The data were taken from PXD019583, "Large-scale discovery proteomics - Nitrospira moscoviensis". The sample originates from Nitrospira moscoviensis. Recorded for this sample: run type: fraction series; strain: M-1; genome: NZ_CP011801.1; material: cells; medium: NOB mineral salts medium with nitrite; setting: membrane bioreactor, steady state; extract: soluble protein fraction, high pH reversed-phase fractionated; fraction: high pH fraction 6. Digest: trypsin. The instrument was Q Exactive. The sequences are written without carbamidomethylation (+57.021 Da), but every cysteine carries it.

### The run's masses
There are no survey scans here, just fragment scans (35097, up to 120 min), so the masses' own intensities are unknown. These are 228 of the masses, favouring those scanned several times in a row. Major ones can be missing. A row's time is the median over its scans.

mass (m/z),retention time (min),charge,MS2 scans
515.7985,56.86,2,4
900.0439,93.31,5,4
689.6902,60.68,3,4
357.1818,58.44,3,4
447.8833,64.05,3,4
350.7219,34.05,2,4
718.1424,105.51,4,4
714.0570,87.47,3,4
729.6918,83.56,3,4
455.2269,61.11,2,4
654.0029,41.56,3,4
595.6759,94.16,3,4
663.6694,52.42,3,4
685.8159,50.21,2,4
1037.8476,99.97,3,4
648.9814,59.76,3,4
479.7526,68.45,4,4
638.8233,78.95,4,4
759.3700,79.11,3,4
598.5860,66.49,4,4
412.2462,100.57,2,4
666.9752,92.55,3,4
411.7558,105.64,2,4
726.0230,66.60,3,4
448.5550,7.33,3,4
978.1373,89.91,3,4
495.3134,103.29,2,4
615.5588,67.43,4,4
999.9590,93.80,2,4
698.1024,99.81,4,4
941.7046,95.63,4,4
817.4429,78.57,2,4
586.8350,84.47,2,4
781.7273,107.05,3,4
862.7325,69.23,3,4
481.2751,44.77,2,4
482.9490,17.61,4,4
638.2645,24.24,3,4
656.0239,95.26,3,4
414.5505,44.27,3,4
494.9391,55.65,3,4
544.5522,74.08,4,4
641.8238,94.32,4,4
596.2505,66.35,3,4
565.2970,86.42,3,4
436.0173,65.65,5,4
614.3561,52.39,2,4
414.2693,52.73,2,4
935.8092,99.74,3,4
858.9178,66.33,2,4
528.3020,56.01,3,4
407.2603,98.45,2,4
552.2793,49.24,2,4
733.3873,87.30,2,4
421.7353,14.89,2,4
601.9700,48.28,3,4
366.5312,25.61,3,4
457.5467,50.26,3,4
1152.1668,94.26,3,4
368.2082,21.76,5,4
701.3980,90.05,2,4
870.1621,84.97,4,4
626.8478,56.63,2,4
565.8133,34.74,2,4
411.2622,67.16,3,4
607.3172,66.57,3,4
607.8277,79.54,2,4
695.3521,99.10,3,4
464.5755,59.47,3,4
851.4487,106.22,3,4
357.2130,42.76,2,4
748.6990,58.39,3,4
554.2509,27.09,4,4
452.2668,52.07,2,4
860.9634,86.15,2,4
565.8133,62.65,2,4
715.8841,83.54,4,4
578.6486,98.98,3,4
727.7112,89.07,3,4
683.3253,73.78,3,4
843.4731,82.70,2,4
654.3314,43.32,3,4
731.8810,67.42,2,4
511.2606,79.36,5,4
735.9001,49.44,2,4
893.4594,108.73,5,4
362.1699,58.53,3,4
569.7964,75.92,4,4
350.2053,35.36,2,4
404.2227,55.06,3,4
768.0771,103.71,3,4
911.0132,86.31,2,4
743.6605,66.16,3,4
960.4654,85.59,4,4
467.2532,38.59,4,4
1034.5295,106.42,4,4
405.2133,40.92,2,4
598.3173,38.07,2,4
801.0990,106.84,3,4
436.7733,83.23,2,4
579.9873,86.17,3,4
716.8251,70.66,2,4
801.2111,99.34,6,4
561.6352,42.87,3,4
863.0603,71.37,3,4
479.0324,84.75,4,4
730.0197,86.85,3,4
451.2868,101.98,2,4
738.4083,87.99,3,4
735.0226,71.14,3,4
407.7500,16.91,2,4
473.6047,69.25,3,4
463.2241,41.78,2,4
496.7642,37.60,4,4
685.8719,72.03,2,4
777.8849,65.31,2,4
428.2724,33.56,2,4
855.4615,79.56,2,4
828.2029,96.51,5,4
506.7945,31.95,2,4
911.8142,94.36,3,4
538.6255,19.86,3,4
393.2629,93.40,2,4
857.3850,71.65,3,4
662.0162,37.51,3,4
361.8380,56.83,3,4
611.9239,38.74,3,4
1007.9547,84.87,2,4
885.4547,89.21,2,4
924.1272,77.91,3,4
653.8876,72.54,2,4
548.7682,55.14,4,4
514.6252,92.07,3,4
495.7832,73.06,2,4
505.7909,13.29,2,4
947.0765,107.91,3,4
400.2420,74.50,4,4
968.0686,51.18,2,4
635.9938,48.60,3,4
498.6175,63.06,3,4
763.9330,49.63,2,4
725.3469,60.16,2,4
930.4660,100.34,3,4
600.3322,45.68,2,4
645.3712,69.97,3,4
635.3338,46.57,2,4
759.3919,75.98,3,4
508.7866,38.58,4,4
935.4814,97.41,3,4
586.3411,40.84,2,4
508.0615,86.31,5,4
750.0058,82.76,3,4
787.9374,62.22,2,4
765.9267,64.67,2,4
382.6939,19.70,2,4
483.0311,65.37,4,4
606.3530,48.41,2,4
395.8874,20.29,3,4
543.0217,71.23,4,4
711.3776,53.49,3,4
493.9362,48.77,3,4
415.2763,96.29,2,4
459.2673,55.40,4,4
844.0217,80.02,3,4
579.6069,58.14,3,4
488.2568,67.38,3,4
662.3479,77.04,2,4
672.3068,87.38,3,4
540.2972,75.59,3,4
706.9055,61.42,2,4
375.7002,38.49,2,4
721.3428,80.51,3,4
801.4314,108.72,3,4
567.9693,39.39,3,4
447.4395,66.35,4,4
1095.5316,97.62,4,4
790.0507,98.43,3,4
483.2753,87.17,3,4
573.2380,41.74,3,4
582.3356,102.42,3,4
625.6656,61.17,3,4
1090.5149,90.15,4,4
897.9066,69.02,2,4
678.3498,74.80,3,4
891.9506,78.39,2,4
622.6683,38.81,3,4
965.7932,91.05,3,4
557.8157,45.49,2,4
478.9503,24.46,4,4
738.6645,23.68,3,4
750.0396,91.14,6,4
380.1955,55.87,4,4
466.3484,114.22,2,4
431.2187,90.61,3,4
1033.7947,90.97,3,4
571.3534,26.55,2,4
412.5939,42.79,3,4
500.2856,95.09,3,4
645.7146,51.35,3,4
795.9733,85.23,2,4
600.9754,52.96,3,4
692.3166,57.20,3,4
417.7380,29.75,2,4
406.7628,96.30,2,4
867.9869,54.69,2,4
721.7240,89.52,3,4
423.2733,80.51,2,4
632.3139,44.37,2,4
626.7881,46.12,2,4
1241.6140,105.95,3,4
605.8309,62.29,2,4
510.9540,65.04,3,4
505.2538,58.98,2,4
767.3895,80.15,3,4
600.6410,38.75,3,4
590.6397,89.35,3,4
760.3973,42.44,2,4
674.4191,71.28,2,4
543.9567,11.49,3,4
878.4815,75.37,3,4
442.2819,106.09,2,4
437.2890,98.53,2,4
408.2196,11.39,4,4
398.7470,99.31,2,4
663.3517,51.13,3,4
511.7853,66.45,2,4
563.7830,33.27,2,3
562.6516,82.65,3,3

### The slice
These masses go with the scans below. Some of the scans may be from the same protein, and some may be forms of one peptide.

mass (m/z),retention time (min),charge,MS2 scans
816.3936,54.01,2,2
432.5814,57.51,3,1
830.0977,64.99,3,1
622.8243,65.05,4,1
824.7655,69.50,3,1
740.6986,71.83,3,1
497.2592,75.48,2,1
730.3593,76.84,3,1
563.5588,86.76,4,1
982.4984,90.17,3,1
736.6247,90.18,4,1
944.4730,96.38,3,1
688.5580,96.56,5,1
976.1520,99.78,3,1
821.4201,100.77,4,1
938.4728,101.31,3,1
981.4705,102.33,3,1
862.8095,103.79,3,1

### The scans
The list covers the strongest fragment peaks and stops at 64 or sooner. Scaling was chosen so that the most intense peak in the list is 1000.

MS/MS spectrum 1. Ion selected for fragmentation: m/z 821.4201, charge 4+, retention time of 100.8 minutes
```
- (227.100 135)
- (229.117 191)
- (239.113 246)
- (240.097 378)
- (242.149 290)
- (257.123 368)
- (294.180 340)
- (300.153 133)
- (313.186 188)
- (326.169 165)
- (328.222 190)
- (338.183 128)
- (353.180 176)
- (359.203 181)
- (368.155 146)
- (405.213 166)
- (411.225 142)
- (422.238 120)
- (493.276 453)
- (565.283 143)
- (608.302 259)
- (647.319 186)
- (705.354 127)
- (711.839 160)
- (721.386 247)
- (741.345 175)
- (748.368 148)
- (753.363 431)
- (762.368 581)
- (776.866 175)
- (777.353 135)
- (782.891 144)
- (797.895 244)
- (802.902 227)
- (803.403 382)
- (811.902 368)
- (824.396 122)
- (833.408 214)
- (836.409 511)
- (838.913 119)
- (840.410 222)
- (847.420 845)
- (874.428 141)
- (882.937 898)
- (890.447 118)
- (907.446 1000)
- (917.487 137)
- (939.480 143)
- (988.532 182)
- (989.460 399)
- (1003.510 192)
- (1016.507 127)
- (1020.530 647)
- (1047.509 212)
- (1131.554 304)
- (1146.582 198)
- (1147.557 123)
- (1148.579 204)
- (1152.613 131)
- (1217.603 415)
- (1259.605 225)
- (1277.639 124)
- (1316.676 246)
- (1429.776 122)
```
Candidates, best first: {"VLKESQDVGHAEETVAALQQQLADLDAQFK with an M+1 precursor": "95%"}
Peak assignments:
m/z 229.117: internal-DL
m/z 242.149: internal-LQ
m/z 257.123: internal-QQ
m/z 294.180: y2
m/z 300.153: internal-LAD
m/z 313.186: internal-ALQ
m/z 405.213: y3-NH3
m/z 422.238: y3
m/z 493.276: y4
m/z 565.283: b16+++
m/z 608.302: y5
m/z 647.319: b12++
m/z 711.839: b13++
m/z 721.386: y6
m/z 753.363: b14-H2O++
m/z 762.368: b14++
m/z 802.902: b15-H2O++
m/z 803.403: b15-H2O++ isotope
m/z 811.902: b15++
m/z 836.409: y7
m/z 838.913: b16-NH3++
m/z 847.420: b16++
m/z 874.428: b17-NH3++
m/z 882.937: b17++
m/z 907.446: y8
m/z 939.480: b18++
m/z 1003.510: b19++
m/z 1020.530: y9
m/z 1146.582: b11-H2O

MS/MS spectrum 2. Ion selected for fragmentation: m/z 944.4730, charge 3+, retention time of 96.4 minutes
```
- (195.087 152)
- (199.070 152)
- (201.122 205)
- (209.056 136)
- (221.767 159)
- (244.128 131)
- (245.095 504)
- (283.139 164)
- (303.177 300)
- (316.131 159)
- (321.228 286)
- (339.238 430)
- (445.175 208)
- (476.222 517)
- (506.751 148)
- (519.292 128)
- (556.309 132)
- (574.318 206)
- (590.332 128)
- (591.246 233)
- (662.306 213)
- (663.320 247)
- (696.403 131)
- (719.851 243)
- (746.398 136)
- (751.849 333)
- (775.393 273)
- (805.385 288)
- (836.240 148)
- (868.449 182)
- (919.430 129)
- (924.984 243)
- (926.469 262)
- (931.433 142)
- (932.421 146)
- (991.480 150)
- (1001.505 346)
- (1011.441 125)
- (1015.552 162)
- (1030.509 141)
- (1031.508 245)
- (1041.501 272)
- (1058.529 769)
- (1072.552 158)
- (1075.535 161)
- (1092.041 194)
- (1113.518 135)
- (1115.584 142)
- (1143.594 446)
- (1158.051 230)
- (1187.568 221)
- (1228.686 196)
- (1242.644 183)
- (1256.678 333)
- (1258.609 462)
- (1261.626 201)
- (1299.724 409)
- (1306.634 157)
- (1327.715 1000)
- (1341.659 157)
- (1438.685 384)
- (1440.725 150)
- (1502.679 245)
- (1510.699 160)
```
Candidates, best first: {"SGVDSLRDVTLLAPM[+15.9949]AEGPVTIDWDR with an M+2 precursor": "90%"}
Peak assignments:
m/z 244.128: b3
m/z 316.131: internal-APM[+15.9949]
m/z 445.175: internal-PM[+15.9949]AE
m/z 476.222: y3
m/z 506.751: b10-H2O++
m/z 591.246: y4
m/z 719.851: y13-CH4SO++
m/z 751.849: y13++
m/z 805.385: y6
m/z 1001.505: y8
m/z 1030.509: b10
m/z 1031.508: b10 isotope
m/z 1041.501: y9-NH3
m/z 1058.529: y9
m/z 1143.594: b11
m/z 1187.568: y10
m/z 1228.686: a12
m/z 1256.678: b12
m/z 1258.609: y11
m/z 1261.626: b24-H2O++
m/z 1299.724: a13
m/z 1327.715: b13
m/z 1438.685: y13-CH4SO
m/z 1502.679: y13

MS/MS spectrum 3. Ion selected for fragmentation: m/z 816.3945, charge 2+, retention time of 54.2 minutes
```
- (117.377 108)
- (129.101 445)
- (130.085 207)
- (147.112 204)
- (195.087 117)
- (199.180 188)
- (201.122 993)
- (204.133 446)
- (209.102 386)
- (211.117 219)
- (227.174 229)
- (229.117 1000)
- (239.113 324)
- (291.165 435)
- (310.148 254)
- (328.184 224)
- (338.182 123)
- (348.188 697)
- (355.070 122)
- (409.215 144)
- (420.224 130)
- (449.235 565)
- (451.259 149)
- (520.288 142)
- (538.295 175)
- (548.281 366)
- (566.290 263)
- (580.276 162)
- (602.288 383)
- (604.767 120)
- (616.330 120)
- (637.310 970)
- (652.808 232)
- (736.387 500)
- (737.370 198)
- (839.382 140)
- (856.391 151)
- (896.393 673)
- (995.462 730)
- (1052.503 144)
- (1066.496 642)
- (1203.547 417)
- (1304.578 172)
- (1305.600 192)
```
Candidates, best first: {"DLVTHAVCVGMTGSGK": "99%"}
Peak assignments:
m/z 129.101: y1-H2O
m/z 130.085: y1-NH3
m/z 147.112: y1
m/z 201.122: a2
m/z 204.133: y2
m/z 209.102: internal-HA
m/z 211.117: internal-TH-CO
m/z 229.117: b2
m/z 239.113: internal-TH
m/z 291.165: y3
m/z 310.148: internal-THA
m/z 328.184: b3
m/z 338.182: internal-VTH
m/z 348.188: y4
m/z 409.215: internal-VTHA
m/z 449.235: y5
m/z 538.295: a5
m/z 548.281: b5-H2O
m/z 566.290: b5
m/z 580.276: y6
m/z 602.288: y12++
m/z 637.310: y7
m/z 652.808: y13++
m/z 736.387: b7
m/z 896.393: y9
m/z 995.462: y10
m/z 1052.503: b10
m/z 1066.496: y11
m/z 1203.547: y12

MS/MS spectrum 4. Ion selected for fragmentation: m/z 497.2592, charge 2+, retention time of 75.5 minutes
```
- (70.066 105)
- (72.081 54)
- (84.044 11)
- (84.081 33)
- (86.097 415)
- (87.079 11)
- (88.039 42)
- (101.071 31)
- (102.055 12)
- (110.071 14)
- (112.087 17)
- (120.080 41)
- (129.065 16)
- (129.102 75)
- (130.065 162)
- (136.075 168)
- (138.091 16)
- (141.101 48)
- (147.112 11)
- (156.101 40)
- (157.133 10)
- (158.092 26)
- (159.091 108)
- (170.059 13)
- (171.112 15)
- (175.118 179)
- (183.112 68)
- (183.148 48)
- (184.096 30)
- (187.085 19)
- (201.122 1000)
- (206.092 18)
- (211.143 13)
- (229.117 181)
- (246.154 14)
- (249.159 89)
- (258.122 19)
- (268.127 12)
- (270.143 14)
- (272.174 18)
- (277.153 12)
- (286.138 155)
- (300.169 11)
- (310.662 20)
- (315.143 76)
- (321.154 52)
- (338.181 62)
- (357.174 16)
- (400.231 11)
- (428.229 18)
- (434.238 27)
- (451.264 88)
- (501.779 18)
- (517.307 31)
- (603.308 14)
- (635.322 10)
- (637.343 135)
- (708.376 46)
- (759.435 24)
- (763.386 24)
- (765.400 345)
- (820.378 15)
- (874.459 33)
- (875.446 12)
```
Candidates, best first: {"DLGAWLYR": "99%"}
Peak assignments:
m/z 86.097: imm L/I
m/z 88.039: a1
m/z 101.071: internal-GA-CO
m/z 112.087: imm R-NH3
m/z 129.065: internal-GA
m/z 136.075: imm Y
m/z 158.092: y1-NH3
m/z 159.091: imm W
m/z 171.112: internal-LG
m/z 175.118: y1
m/z 201.122: a2
m/z 229.117: b2
m/z 249.159: internal-LY-CO
m/z 258.122: internal-AW
m/z 268.127: b3-H2O
m/z 272.174: internal-WL-CO
m/z 277.153: internal-LY
m/z 286.138: b3
m/z 300.169: internal-WL
m/z 310.662: y4-NH3++
m/z 315.143: internal-GAW
m/z 321.154: y2-NH3
m/z 338.181: y2
m/z 357.174: b4
m/z 428.229: internal-LGAW
m/z 434.238: y3-NH3
m/z 451.264: y3
m/z 637.343: y4
m/z 708.376: y5
m/z 765.400: y6

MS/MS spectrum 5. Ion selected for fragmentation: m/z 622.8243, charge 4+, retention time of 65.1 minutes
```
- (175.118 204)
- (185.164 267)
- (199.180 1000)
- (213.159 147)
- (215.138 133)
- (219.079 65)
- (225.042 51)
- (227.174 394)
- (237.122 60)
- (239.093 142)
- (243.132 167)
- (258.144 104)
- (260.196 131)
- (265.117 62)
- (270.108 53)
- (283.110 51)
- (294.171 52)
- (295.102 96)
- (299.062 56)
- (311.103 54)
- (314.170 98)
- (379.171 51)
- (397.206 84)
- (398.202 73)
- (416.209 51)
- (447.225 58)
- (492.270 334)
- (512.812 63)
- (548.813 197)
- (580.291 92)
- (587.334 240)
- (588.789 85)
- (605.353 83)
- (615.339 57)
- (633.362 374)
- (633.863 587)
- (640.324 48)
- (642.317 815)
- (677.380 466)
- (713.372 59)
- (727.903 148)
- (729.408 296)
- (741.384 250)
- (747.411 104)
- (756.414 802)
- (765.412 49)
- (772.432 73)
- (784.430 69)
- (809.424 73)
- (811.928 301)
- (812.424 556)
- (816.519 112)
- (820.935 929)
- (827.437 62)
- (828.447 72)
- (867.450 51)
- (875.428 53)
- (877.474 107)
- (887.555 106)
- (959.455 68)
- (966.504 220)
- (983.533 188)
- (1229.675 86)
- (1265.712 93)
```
Candidates, best first: {"LRDAADVAM[+15.9949]YTPGSHAGLSVSILK": "90%"}
Peak assignments:
m/z 258.144: internal-GLS
m/z 260.196: y2
m/z 379.171: internal-PGSH
m/z 398.202: b8-NH3++
m/z 512.812: y10++
m/z 633.362: y13++
m/z 642.317: b6
m/z 741.384: b7
m/z 756.414: y15-H2O++
m/z 765.412: y15++
m/z 784.430: a8
m/z 812.424: b8
m/z 816.519: y8
m/z 887.555: y9
m/z 959.455: b9
m/z 1265.712: y13

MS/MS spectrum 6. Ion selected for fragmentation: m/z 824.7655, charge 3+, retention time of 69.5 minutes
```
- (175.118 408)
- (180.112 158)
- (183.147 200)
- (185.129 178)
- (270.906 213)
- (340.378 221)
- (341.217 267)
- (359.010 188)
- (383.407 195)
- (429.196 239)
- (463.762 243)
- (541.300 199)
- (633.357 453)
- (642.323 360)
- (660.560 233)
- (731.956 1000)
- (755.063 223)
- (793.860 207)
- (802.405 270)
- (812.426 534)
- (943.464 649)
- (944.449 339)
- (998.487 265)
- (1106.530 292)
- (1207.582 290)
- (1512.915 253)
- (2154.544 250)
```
Compared with scan 5, this peptide measures about 15.99 Da lighter. Shared peaks include scan 5's b6, b8 and y13++. Shifted by that mass: that scan's b9 to 943.464.
Candidates, best first: {"LRDAADVAMYTPGSHAGLSVSILK": "60%"}
Peak assignments:
m/z 633.357: y13++
m/z 642.323: b6
m/z 812.426: b8
m/z 943.464: b9
m/z 998.487: b20-NH3++
m/z 1106.530: b10
m/z 1207.582: b11

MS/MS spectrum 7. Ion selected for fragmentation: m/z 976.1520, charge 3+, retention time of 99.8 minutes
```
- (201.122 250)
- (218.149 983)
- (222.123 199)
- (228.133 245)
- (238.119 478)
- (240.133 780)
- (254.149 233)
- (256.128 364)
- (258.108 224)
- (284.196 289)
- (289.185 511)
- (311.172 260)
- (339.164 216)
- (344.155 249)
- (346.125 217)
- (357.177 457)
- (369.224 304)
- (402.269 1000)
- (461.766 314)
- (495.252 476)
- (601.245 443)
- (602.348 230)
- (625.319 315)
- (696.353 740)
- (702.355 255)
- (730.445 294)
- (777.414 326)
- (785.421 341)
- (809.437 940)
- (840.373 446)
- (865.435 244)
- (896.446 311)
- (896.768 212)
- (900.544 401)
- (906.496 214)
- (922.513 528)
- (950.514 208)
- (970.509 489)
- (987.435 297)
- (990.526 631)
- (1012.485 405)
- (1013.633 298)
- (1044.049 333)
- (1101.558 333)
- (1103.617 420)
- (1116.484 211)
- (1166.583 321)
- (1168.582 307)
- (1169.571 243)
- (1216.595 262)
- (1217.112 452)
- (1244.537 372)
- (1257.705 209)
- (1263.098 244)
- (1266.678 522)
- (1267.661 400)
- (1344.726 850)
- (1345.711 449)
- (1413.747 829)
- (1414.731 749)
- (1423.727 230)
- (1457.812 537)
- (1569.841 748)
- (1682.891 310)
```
Candidates, best first: {"[-17.0265]-QKPSATEDFEQLGVFYLGRPYDLAAK": "99%"}
Peak assignments:
m/z 201.122: y2-NH3
m/z 218.149: y2
m/z 222.123: b2-H2O
m/z 238.119: internal-PSA-H2O
m/z 240.133: b2
m/z 256.128: internal-PSA
m/z 258.108: internal-EQ
m/z 289.185: y3
m/z 346.125: internal-TED
m/z 357.177: internal-PSAT
m/z 402.269: y4
m/z 495.252: b5
m/z 601.245: internal-PSATED
m/z 777.414: y7
m/z 785.421: y14++
m/z 840.373: b8
m/z 896.446: y24+++
m/z 970.509: y17++
m/z 987.435: b9
m/z 990.526: y9
m/z 1044.049: y18++
m/z 1101.558: y19++
m/z 1103.617: y10
m/z 1116.484: b10
m/z 1216.595: y21++
m/z 1244.537: b11
m/z 1263.098: b22++
m/z 1266.678: y11
m/z 1413.747: y12
m/z 1569.841: y14

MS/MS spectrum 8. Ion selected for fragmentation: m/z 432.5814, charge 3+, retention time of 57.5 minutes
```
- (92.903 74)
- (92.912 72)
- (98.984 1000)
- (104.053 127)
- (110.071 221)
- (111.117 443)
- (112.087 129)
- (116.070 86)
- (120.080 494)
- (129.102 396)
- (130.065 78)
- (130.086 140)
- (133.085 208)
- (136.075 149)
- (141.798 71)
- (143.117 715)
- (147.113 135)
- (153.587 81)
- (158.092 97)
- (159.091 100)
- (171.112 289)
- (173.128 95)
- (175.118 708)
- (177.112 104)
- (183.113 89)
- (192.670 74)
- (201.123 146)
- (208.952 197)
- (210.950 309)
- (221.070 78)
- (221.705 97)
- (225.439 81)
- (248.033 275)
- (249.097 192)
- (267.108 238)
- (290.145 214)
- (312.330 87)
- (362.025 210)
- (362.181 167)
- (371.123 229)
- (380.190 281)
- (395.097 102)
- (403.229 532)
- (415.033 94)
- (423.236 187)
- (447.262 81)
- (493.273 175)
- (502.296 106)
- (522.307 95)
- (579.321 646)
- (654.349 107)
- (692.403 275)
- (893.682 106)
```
Candidates, best first: {"EHILLSTVLDR": "99%"}
Peak assignments:
m/z 110.071: imm H
m/z 112.087: imm R-NH3
m/z 158.092: y1-NH3
m/z 175.118: y1
m/z 249.097: b2-H2O
m/z 267.108: b2
m/z 290.145: y2
m/z 362.181: b3-H2O
m/z 380.190: b3
m/z 403.229: y3
m/z 493.273: b4
m/z 502.296: y4

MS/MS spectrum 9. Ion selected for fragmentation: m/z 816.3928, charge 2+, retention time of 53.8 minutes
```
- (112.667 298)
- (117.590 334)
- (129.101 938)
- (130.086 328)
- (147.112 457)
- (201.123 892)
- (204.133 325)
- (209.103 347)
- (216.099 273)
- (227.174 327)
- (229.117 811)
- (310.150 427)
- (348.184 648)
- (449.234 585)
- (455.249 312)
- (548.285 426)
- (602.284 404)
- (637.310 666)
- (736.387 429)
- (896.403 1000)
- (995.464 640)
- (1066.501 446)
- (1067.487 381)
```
The same precursor as scan 3 and at about the same time. Shared peaks include scan 3's y2, y4, y5, y7, y9, y10, y11 and y12++.
Candidates, best first: {"DLVTHAVCVGMTGSGK": "99%"}
Peak assignments:
m/z 129.101: y1-H2O
m/z 130.086: y1-NH3
m/z 147.112: y1
m/z 201.123: a2
m/z 204.133: y2
m/z 209.103: internal-HA
m/z 229.117: b2
m/z 310.150: internal-THA
m/z 348.184: y4
m/z 449.234: y5
m/z 548.285: b5-H2O
m/z 602.284: y12++
m/z 637.310: y7
m/z 736.387: b7
m/z 896.403: y9
m/z 995.464: y10
m/z 1066.501: y11

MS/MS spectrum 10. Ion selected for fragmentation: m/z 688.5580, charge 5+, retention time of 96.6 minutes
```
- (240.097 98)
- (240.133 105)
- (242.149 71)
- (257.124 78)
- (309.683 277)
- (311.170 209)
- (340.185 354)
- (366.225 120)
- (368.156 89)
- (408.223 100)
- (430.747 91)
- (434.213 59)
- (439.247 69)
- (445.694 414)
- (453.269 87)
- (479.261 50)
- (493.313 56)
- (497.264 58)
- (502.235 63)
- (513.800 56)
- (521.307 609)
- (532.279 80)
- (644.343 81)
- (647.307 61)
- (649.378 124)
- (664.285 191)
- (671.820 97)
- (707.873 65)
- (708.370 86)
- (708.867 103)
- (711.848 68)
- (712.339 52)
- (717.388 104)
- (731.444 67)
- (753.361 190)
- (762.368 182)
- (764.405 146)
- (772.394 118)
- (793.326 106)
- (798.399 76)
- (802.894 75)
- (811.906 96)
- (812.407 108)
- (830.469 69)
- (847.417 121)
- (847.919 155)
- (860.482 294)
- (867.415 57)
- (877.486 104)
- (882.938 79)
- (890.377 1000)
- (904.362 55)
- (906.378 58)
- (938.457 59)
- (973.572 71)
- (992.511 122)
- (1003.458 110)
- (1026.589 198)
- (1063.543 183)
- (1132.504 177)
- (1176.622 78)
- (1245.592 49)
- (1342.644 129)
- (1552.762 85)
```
Candidates, best first: {"VLKESQDVGHAEETVAALQQQLADLDAQFKR with an M+1 precursor": "90%"}
Peak assignments:
m/z 242.149: internal-VAA
m/z 439.247: y7++
m/z 453.269: b4-NH3
m/z 532.279: y9++
m/z 644.343: y11-NH3++
m/z 649.378: y5
m/z 707.873: y12-H2O++
m/z 708.370: y12-NH3++
m/z 708.867: y12-NH3++ isotope
m/z 711.848: b13++
m/z 753.361: b14-H2O++
m/z 762.368: b14++
m/z 764.405: y6
m/z 772.394: y13-NH3++
m/z 802.894: b15-H2O++
m/z 811.906: b15++
m/z 812.407: b15++ isotope
m/z 847.417: b16++
m/z 847.919: b16++ isotope
m/z 877.486: y7
m/z 882.938: b17++
m/z 992.511: y8
m/z 1063.543: y9
m/z 1176.622: y10

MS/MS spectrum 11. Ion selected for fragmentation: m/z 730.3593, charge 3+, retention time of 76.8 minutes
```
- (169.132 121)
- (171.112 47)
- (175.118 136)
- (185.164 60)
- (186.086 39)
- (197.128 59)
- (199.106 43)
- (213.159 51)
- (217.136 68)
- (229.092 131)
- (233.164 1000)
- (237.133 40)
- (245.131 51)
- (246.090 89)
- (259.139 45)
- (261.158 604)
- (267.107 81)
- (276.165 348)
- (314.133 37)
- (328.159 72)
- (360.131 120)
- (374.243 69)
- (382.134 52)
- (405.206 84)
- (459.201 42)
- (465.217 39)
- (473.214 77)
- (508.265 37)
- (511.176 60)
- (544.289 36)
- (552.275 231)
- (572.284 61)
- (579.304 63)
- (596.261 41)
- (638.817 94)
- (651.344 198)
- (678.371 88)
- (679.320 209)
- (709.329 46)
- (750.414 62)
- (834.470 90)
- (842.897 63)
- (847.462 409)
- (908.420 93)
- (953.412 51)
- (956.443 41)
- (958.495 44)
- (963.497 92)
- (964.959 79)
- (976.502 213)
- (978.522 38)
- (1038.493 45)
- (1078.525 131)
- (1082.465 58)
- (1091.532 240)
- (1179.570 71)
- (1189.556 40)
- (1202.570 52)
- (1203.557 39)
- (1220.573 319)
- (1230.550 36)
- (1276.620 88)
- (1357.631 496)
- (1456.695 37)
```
Candidates, best first: {"IFLMNNVHEDEPVVFETR": "99%"}
Peak assignments:
m/z 169.132: internal-PV-CO
m/z 175.118: y1
m/z 197.128: internal-PV
m/z 217.136: internal-LM-CO
m/z 229.092: internal-NN
m/z 233.164: a2
m/z 237.133: internal-VH
m/z 245.131: internal-LM
m/z 246.090: internal-MN
m/z 259.139: y2-NH3
m/z 261.158: b2
m/z 267.107: internal-HE
m/z 276.165: y2
m/z 328.159: internal-NNV
m/z 360.131: internal-MNN
m/z 374.243: b3
m/z 382.134: internal-HED
m/z 405.206: y3
m/z 459.201: internal-MNNV
m/z 465.217: internal-NNVH
m/z 473.214: internal-LMNN
m/z 511.176: internal-HEDE
m/z 552.275: y4
m/z 651.344: y5
m/z 679.320: y11++
m/z 750.414: y6
m/z 842.897: y14++
m/z 847.462: y7
m/z 908.420: y15++
m/z 956.443: y16-NH3++
m/z 958.495: y8-H2O
m/z 964.959: y16++
m/z 976.502: y8
m/z 1038.493: y17++
m/z 1091.532: y9
m/z 1202.570: y10-H2O
m/z 1203.557: y10-NH3
m/z 1220.573: y10
m/z 1357.631: y11
m/z 1456.695: y12
Probably co-isolated: ANPTDEGVVAWFR (2+), giving b2 186.086, y3 508.265, y4 579.304, y5 678.371, y8 963.497, y9 1078.525, y10 1179.570, y11 1276.620

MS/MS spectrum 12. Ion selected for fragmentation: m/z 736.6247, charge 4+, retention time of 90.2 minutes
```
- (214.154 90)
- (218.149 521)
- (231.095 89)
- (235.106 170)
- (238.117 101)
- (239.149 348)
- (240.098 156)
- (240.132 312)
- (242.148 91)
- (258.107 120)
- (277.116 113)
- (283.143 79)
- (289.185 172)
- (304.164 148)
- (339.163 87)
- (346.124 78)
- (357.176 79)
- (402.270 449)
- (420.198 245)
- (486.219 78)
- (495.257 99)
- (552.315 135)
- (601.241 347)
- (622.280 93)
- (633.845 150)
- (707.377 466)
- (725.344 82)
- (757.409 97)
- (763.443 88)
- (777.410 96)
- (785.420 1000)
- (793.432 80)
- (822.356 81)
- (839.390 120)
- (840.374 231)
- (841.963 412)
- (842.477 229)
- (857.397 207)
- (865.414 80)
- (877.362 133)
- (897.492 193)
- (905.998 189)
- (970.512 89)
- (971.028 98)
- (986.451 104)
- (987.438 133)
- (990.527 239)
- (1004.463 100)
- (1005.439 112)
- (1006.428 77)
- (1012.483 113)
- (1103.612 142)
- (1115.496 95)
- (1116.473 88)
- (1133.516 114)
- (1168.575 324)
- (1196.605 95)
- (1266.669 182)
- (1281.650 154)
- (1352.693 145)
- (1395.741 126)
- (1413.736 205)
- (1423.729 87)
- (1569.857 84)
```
Compared with scan 7, this peptide measures about 17.04 Da heavier. Recurring here: that scan's y7, y9, y10, y11, y12, y14, y14++ and y17++. Moved by the same mass: scan 7's b8 to 857.397, b9 to 1004.463, b10 to 1133.516.
Candidates, best first: {"QKPSATEDFEQLGVFYLGRPYDLAAK": "99%"}
Peak assignments:
m/z 214.154: internal-QL-CO
m/z 218.149: y2
m/z 231.095: internal-TE
m/z 239.149: b2-H2O
m/z 240.098: internal-EQ-H2O
m/z 240.132: b2-NH3
m/z 242.148: internal-QL
m/z 258.107: internal-EQ
m/z 277.116: internal-FE
m/z 289.185: y3
m/z 304.164: internal-GVF
m/z 346.124: internal-TED
m/z 357.176: internal-PSAT
m/z 402.270: y4
m/z 420.198: b8-H2O++
m/z 486.219: internal-PSATE
m/z 495.257: b5-NH3
m/z 552.315: y10++
m/z 601.241: internal-PSATED
m/z 622.280: b11-H2O++
m/z 633.845: y11++
m/z 707.377: y12++
m/z 725.344: b7-NH3
m/z 777.410: y7
m/z 785.420: y14++
m/z 839.390: b8-H2O
m/z 840.374: b8-NH3
m/z 841.963: y15++
m/z 857.397: b8
m/z 897.492: y16-NH3++
m/z 905.998: y16++
m/z 970.512: y17++
m/z 986.451: b9-H2O
m/z 987.438: b9-NH3
m/z 990.527: y9
m/z 1004.463: b9
m/z 1103.612: y10
m/z 1115.496: b10-H2O
m/z 1116.473: b10-NH3
m/z 1133.516: b10
m/z 1266.669: y11
m/z 1395.741: y12-H2O
m/z 1413.736: y12
m/z 1569.857: y14

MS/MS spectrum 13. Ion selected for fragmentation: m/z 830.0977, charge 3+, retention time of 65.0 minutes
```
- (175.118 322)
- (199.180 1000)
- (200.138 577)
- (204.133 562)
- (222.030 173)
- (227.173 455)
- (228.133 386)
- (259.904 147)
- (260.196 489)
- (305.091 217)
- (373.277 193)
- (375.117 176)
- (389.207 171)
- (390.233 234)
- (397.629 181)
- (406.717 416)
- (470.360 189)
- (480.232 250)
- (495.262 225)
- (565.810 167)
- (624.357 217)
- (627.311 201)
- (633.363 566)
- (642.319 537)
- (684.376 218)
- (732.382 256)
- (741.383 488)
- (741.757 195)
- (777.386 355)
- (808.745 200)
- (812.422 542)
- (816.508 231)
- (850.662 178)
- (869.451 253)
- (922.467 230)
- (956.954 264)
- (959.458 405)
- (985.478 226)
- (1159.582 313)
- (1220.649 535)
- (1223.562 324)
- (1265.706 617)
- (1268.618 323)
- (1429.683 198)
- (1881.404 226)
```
Same neutral mass as scan 5, in a different charge state and at about the same time. The peaks in common include that scan's b6, b7, b8, b9, y2, y8, y13 and y13++.
Candidates, best first: {"LRDAADVAM[+15.9949]YTPGSHAGLSVSILK": "90%"}
Peak assignments:
m/z 260.196: y2
m/z 373.277: y3
m/z 406.717: b8++
m/z 480.232: b9++
m/z 624.357: y13-H2O++
m/z 633.363: y13++
m/z 642.319: b6
m/z 741.383: b7
m/z 812.422: b8
m/z 816.508: y8
m/z 956.954: b19-NH3++
m/z 959.458: b9
m/z 1223.562: b11
m/z 1265.706: y13

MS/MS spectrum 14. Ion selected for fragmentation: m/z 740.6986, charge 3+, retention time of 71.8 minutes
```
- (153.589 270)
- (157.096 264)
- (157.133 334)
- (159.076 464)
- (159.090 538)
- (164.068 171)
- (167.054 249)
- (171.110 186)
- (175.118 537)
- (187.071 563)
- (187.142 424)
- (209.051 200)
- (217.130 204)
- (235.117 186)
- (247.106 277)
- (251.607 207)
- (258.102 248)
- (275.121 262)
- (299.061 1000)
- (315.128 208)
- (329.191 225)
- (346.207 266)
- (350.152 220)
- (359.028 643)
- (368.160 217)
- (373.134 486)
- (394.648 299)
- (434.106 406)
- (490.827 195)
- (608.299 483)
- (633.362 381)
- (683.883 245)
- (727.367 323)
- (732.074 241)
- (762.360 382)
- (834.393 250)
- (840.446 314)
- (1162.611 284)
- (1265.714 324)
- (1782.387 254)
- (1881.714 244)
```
Candidates, best first: {"DAADVAM[+15.9949]YTPGSHAGLSVSILK with an M+1 precursor": "60%"}
Peak assignments:
m/z 159.076: a2
m/z 187.071: b2
m/z 187.142: y3++
m/z 373.134: b4
m/z 633.362: y13++
m/z 683.883: y14++
m/z 1265.714: y13

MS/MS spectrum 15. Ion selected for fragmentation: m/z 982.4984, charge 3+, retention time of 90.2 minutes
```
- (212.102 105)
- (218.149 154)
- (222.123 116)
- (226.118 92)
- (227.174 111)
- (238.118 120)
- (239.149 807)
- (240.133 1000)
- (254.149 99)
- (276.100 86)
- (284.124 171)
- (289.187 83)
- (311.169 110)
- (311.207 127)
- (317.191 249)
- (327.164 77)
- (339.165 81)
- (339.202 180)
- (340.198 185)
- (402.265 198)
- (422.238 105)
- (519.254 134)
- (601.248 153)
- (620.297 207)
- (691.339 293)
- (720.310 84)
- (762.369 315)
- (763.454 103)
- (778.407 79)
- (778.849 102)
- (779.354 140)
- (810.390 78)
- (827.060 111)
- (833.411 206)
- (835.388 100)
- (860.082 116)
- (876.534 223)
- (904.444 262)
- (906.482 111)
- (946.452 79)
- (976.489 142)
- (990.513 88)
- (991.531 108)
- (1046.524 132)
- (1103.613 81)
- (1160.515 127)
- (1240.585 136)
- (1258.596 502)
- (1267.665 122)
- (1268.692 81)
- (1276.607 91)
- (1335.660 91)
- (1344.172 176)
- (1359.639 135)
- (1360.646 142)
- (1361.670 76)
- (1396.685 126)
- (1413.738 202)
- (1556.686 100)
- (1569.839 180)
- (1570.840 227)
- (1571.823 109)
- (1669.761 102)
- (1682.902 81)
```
Candidates, best first: {"QKPSATEDFEQLGVFYLGRPYDLAAK with an M+2 precursor": "90%"}
Peak assignments:
m/z 218.149: y2
m/z 239.149: b2-H2O
m/z 240.133: b2-NH3
m/z 289.187: y3
m/z 402.265: y4
m/z 990.513: y9
m/z 1103.613: y10
m/z 1335.660: y24-NH3++
m/z 1344.172: y24++
m/z 1413.738: y12
m/z 1569.839: y14
m/z 1570.840: y14 isotope
m/z 1682.902: y15

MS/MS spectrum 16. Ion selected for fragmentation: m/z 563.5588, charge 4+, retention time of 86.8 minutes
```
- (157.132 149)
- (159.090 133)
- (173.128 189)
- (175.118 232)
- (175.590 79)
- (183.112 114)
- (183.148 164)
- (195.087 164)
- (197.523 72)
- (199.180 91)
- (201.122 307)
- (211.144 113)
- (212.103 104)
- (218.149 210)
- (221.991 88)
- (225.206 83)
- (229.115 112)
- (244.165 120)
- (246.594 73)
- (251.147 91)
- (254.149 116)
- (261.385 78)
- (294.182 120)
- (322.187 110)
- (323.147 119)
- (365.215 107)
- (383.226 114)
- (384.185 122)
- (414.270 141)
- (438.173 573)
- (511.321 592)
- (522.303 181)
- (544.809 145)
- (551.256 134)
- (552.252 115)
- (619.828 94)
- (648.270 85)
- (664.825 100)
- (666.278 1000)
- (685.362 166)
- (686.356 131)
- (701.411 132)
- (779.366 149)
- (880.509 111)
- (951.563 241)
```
Candidates, best first: {"HGQDLDLASLIHAIQQPPVAK": "99%"}
Peak assignments:
m/z 195.087: b2
m/z 201.122: y2-NH3
m/z 218.149: y2
m/z 229.115: internal-DL
m/z 251.147: internal-IH
m/z 294.182: internal-PPV
m/z 322.187: internal-IHA
m/z 323.147: b3
m/z 365.215: internal-PPVA
m/z 414.270: y4
m/z 438.173: b4
m/z 511.321: y5
m/z 544.809: y10++
m/z 551.256: b5
m/z 648.270: b6-H2O
m/z 666.278: b6
m/z 686.356: b13++
m/z 701.411: y13++
m/z 779.366: b7
m/z 880.509: y8
m/z 951.563: y9

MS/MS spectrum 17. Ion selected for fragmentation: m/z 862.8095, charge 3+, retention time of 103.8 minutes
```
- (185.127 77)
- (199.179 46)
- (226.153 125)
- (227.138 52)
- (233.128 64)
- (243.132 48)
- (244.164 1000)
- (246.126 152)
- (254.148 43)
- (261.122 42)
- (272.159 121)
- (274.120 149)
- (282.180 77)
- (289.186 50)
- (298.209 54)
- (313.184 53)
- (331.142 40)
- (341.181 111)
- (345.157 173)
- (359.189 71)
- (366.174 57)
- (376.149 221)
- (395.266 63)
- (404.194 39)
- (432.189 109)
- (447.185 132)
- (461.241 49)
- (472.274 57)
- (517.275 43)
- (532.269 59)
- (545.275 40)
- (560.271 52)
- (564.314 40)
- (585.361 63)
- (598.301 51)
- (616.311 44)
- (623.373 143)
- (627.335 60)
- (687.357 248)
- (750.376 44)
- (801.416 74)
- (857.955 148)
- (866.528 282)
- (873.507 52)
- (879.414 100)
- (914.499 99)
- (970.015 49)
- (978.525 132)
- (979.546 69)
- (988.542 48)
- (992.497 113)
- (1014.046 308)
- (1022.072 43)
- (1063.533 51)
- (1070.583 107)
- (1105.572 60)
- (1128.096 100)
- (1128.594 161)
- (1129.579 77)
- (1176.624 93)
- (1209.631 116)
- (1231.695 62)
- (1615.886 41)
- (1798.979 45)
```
Candidates, best first: {"TGLCLALLEEAAIDHIPAIIIDPK": "90%"}
Peak assignments:
m/z 226.153: y2-H2O
m/z 227.138: y2-NH3
m/z 244.164: y2
m/z 254.148: b3-H2O
m/z 272.159: b3
m/z 282.180: internal-IPA
m/z 298.209: internal-LAL
m/z 331.142: internal-GLC
m/z 341.181: y3-H2O
m/z 345.157: internal-CLA
m/z 359.189: y3
m/z 366.174: internal-IDH
m/z 395.266: internal-IPAI
m/z 404.194: a4
m/z 432.189: b4
m/z 472.274: y4
m/z 517.275: a5
m/z 545.275: b5
m/z 585.361: y5
m/z 598.301: b6-H2O
m/z 616.311: b6
m/z 623.373: internal-PAIIID
m/z 866.528: y8
m/z 1231.695: y11
m/z 1615.886: y15

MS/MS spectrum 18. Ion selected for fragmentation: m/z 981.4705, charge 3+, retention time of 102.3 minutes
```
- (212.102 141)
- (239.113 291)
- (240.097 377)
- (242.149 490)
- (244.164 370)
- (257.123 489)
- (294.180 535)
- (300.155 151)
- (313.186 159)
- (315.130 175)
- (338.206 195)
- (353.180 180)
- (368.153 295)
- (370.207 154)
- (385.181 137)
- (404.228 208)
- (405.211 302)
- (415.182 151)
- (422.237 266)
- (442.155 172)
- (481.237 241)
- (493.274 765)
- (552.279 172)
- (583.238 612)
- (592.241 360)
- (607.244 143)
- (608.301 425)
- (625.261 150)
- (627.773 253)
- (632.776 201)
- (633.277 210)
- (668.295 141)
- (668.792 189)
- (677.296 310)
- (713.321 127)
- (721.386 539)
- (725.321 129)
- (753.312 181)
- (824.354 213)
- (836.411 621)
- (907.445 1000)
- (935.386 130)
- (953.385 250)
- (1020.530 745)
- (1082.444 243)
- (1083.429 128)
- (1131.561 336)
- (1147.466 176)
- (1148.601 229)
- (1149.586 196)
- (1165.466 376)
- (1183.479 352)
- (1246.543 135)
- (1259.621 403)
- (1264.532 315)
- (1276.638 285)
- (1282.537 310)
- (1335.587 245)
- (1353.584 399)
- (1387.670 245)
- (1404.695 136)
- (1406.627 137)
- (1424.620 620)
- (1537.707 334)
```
Candidates, best first: {"ESQDVGHAEETVAALQQQLADLDAQFK with an M+1 precursor": "98%"}
Peak assignments:
m/z 242.149: internal-LQ
m/z 257.123: internal-QQ
m/z 294.180: y2
m/z 300.155: internal-LAD
m/z 313.186: internal-ALQ
m/z 315.130: internal-DAQ
m/z 368.153: b7-H2O++
m/z 370.207: internal-LQQ
m/z 385.181: internal-QQQ
m/z 404.228: y3-H2O
m/z 405.211: y3-NH3
m/z 415.182: internal-ADLD
m/z 422.237: y3
m/z 442.155: b4-H2O
m/z 493.274: y4
m/z 583.238: b11-H2O++
m/z 592.241: b11++
m/z 608.301: y5
m/z 632.776: b12-H2O++
m/z 633.277: b12-H2O++ isotope
m/z 668.295: b13-H2O++
m/z 668.792: b13-H2O++ isotope
m/z 677.296: b13++
m/z 721.386: y6
m/z 725.321: a7
m/z 753.312: b7
m/z 824.354: b8
m/z 836.411: y7
m/z 907.445: y8
m/z 935.386: b9-H2O
m/z 953.385: b9
m/z 1020.530: y9
m/z 1082.444: b10
m/z 1131.561: y10-NH3
m/z 1165.466: b11-H2O
m/z 1183.479: b11
m/z 1259.621: y11-NH3
m/z 1264.532: b12-H2O
m/z 1276.638: y11
m/z 1282.537: b12
m/z 1335.587: b13-H2O
m/z 1353.584: b13
m/z 1387.670: y12-NH3
m/z 1404.695: y12
m/z 1424.620: b14
m/z 1537.707: b15

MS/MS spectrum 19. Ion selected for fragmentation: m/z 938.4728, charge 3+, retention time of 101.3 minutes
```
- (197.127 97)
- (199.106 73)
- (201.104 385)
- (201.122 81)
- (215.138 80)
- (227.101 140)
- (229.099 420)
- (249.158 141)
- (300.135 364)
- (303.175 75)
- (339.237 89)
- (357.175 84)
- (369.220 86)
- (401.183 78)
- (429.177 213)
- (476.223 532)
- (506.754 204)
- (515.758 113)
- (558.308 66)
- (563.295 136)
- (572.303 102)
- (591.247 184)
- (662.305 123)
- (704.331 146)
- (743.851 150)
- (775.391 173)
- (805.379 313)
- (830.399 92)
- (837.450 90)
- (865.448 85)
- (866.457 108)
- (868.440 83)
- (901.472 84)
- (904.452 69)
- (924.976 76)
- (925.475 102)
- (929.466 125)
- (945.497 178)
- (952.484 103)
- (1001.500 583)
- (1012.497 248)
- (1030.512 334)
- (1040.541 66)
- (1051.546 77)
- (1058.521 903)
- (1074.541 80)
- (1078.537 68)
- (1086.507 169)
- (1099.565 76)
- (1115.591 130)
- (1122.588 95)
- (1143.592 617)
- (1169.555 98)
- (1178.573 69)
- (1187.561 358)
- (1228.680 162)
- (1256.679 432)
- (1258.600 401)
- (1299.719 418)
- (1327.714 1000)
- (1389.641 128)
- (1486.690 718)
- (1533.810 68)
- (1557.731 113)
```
Candidates, best first: {"SGVDSLRDVTLLAPMAEGPVTIDWDR": "99%"}
Peak assignments:
m/z 197.127: internal-PV
m/z 201.104: internal-PM-CO
m/z 201.122: internal-SL
m/z 215.138: internal-TL
m/z 229.099: internal-PM
m/z 300.135: internal-APM
m/z 429.177: internal-PMAE
m/z 476.223: y3
m/z 506.754: b10-H2O++
m/z 515.758: b10++
m/z 563.295: b11-H2O++
m/z 572.303: b11++
m/z 591.247: y4
m/z 704.331: y5
m/z 743.851: y13++
m/z 805.379: y6
m/z 830.399: b8
m/z 901.472: a9
m/z 904.452: y7
m/z 929.466: b9
m/z 1001.500: y8
m/z 1012.497: b10-H2O
m/z 1030.512: b10
m/z 1058.521: y9
m/z 1143.592: b11
m/z 1169.555: y10-H2O
m/z 1187.561: y10
m/z 1228.680: a12
m/z 1256.679: b12
m/z 1258.600: y11
m/z 1299.719: a13
m/z 1327.714: b13
m/z 1389.641: y12
m/z 1486.690: y13
m/z 1557.731: y14

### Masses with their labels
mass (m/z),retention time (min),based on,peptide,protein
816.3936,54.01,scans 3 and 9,DLVTHAVCVGMTGSGK,ATP-binding protein (A0A0K2G8N2)
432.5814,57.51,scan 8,EHILLSTVLDR,ATP-binding protein (A0A0K2G8N2)
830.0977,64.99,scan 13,LRDAADVAM[+15.9949]YTPGSHAGLSVSILK,ATP-binding protein (A0A0K2G8N2)
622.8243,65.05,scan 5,LRDAADVAM[+15.9949]YTPGSHAGLSVSILK,ATP-binding protein (A0A0K2G8N2)
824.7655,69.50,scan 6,LRDAADVAMYTPGSHAGLSVSILK (uncertain),"ATP-binding protein (A0A0K2G8N2), if the peptide is right"
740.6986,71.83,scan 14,DAADVAM[+15.9949]YTPGSHAGLSVSILK with an M+1 precursor (uncertain),"ATP-binding protein (A0A0K2G8N2), if the peptide is right"
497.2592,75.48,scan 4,DLGAWLYR,ATP-binding protein (A0A0K2G8N2)
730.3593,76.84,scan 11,IFLMNNVHEDEPVVFETR,ATP-binding protein (A0A0K2G8N2)
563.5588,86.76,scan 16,HGQDLDLASLIHAIQQPPVAK,ATP-binding protein (A0A0K2G8N2)
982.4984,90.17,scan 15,QKPSATEDFEQLGVFYLGRPYDLAAK with an M+2 precursor,ATP-binding protein (A0A0K2G8N2)
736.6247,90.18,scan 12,QKPSATEDFEQLGVFYLGRPYDLAAK,ATP-binding protein (A0A0K2G8N2)
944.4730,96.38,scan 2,SGVDSLRDVTLLAPM[+15.9949]AEGPVTIDWDR with an M+2 precursor,ATP-binding protein (A0A0K2G8N2)
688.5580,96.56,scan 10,VLKESQDVGHAEETVAALQQQLADLDAQFKR with an M+1 precursor,ATP-binding protein (A0A0K2G8N2)
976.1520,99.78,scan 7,[-17.0265]-QKPSATEDFEQLGVFYLGRPYDLAAK,ATP-binding protein (A0A0K2G8N2)
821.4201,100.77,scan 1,VLKESQDVGHAEETVAALQQQLADLDAQFK with an M+1 precursor,ATP-binding protein (A0A0K2G8N2)
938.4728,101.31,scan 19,SGVDSLRDVTLLAPMAEGPVTIDWDR,ATP-binding protein (A0A0K2G8N2)
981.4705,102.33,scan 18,ESQDVGHAEETVAALQQQLADLDAQFK with an M+1 precursor,ATP-binding protein (A0A0K2G8N2)
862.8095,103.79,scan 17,TGLCLALLEEAAIDHIPAIIIDPK,ATP-binding protein (A0A0K2G8N2)

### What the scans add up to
- Scans 1, 2, 3, 4, 5, 7, 8, 9, 10, 11, 12, 13, 15, 16, 17, 18 and 19: 12 peptides of ATP-binding protein (NITMOv2_0506, A0A0K2G8N2). These scans cover residues 12-37, 50-89, 151-174, 216-226, 230-250, 447-464, 561-586, 626-633 and 749-779 of its 832 residues. Scans 6 and 14 may belong here too.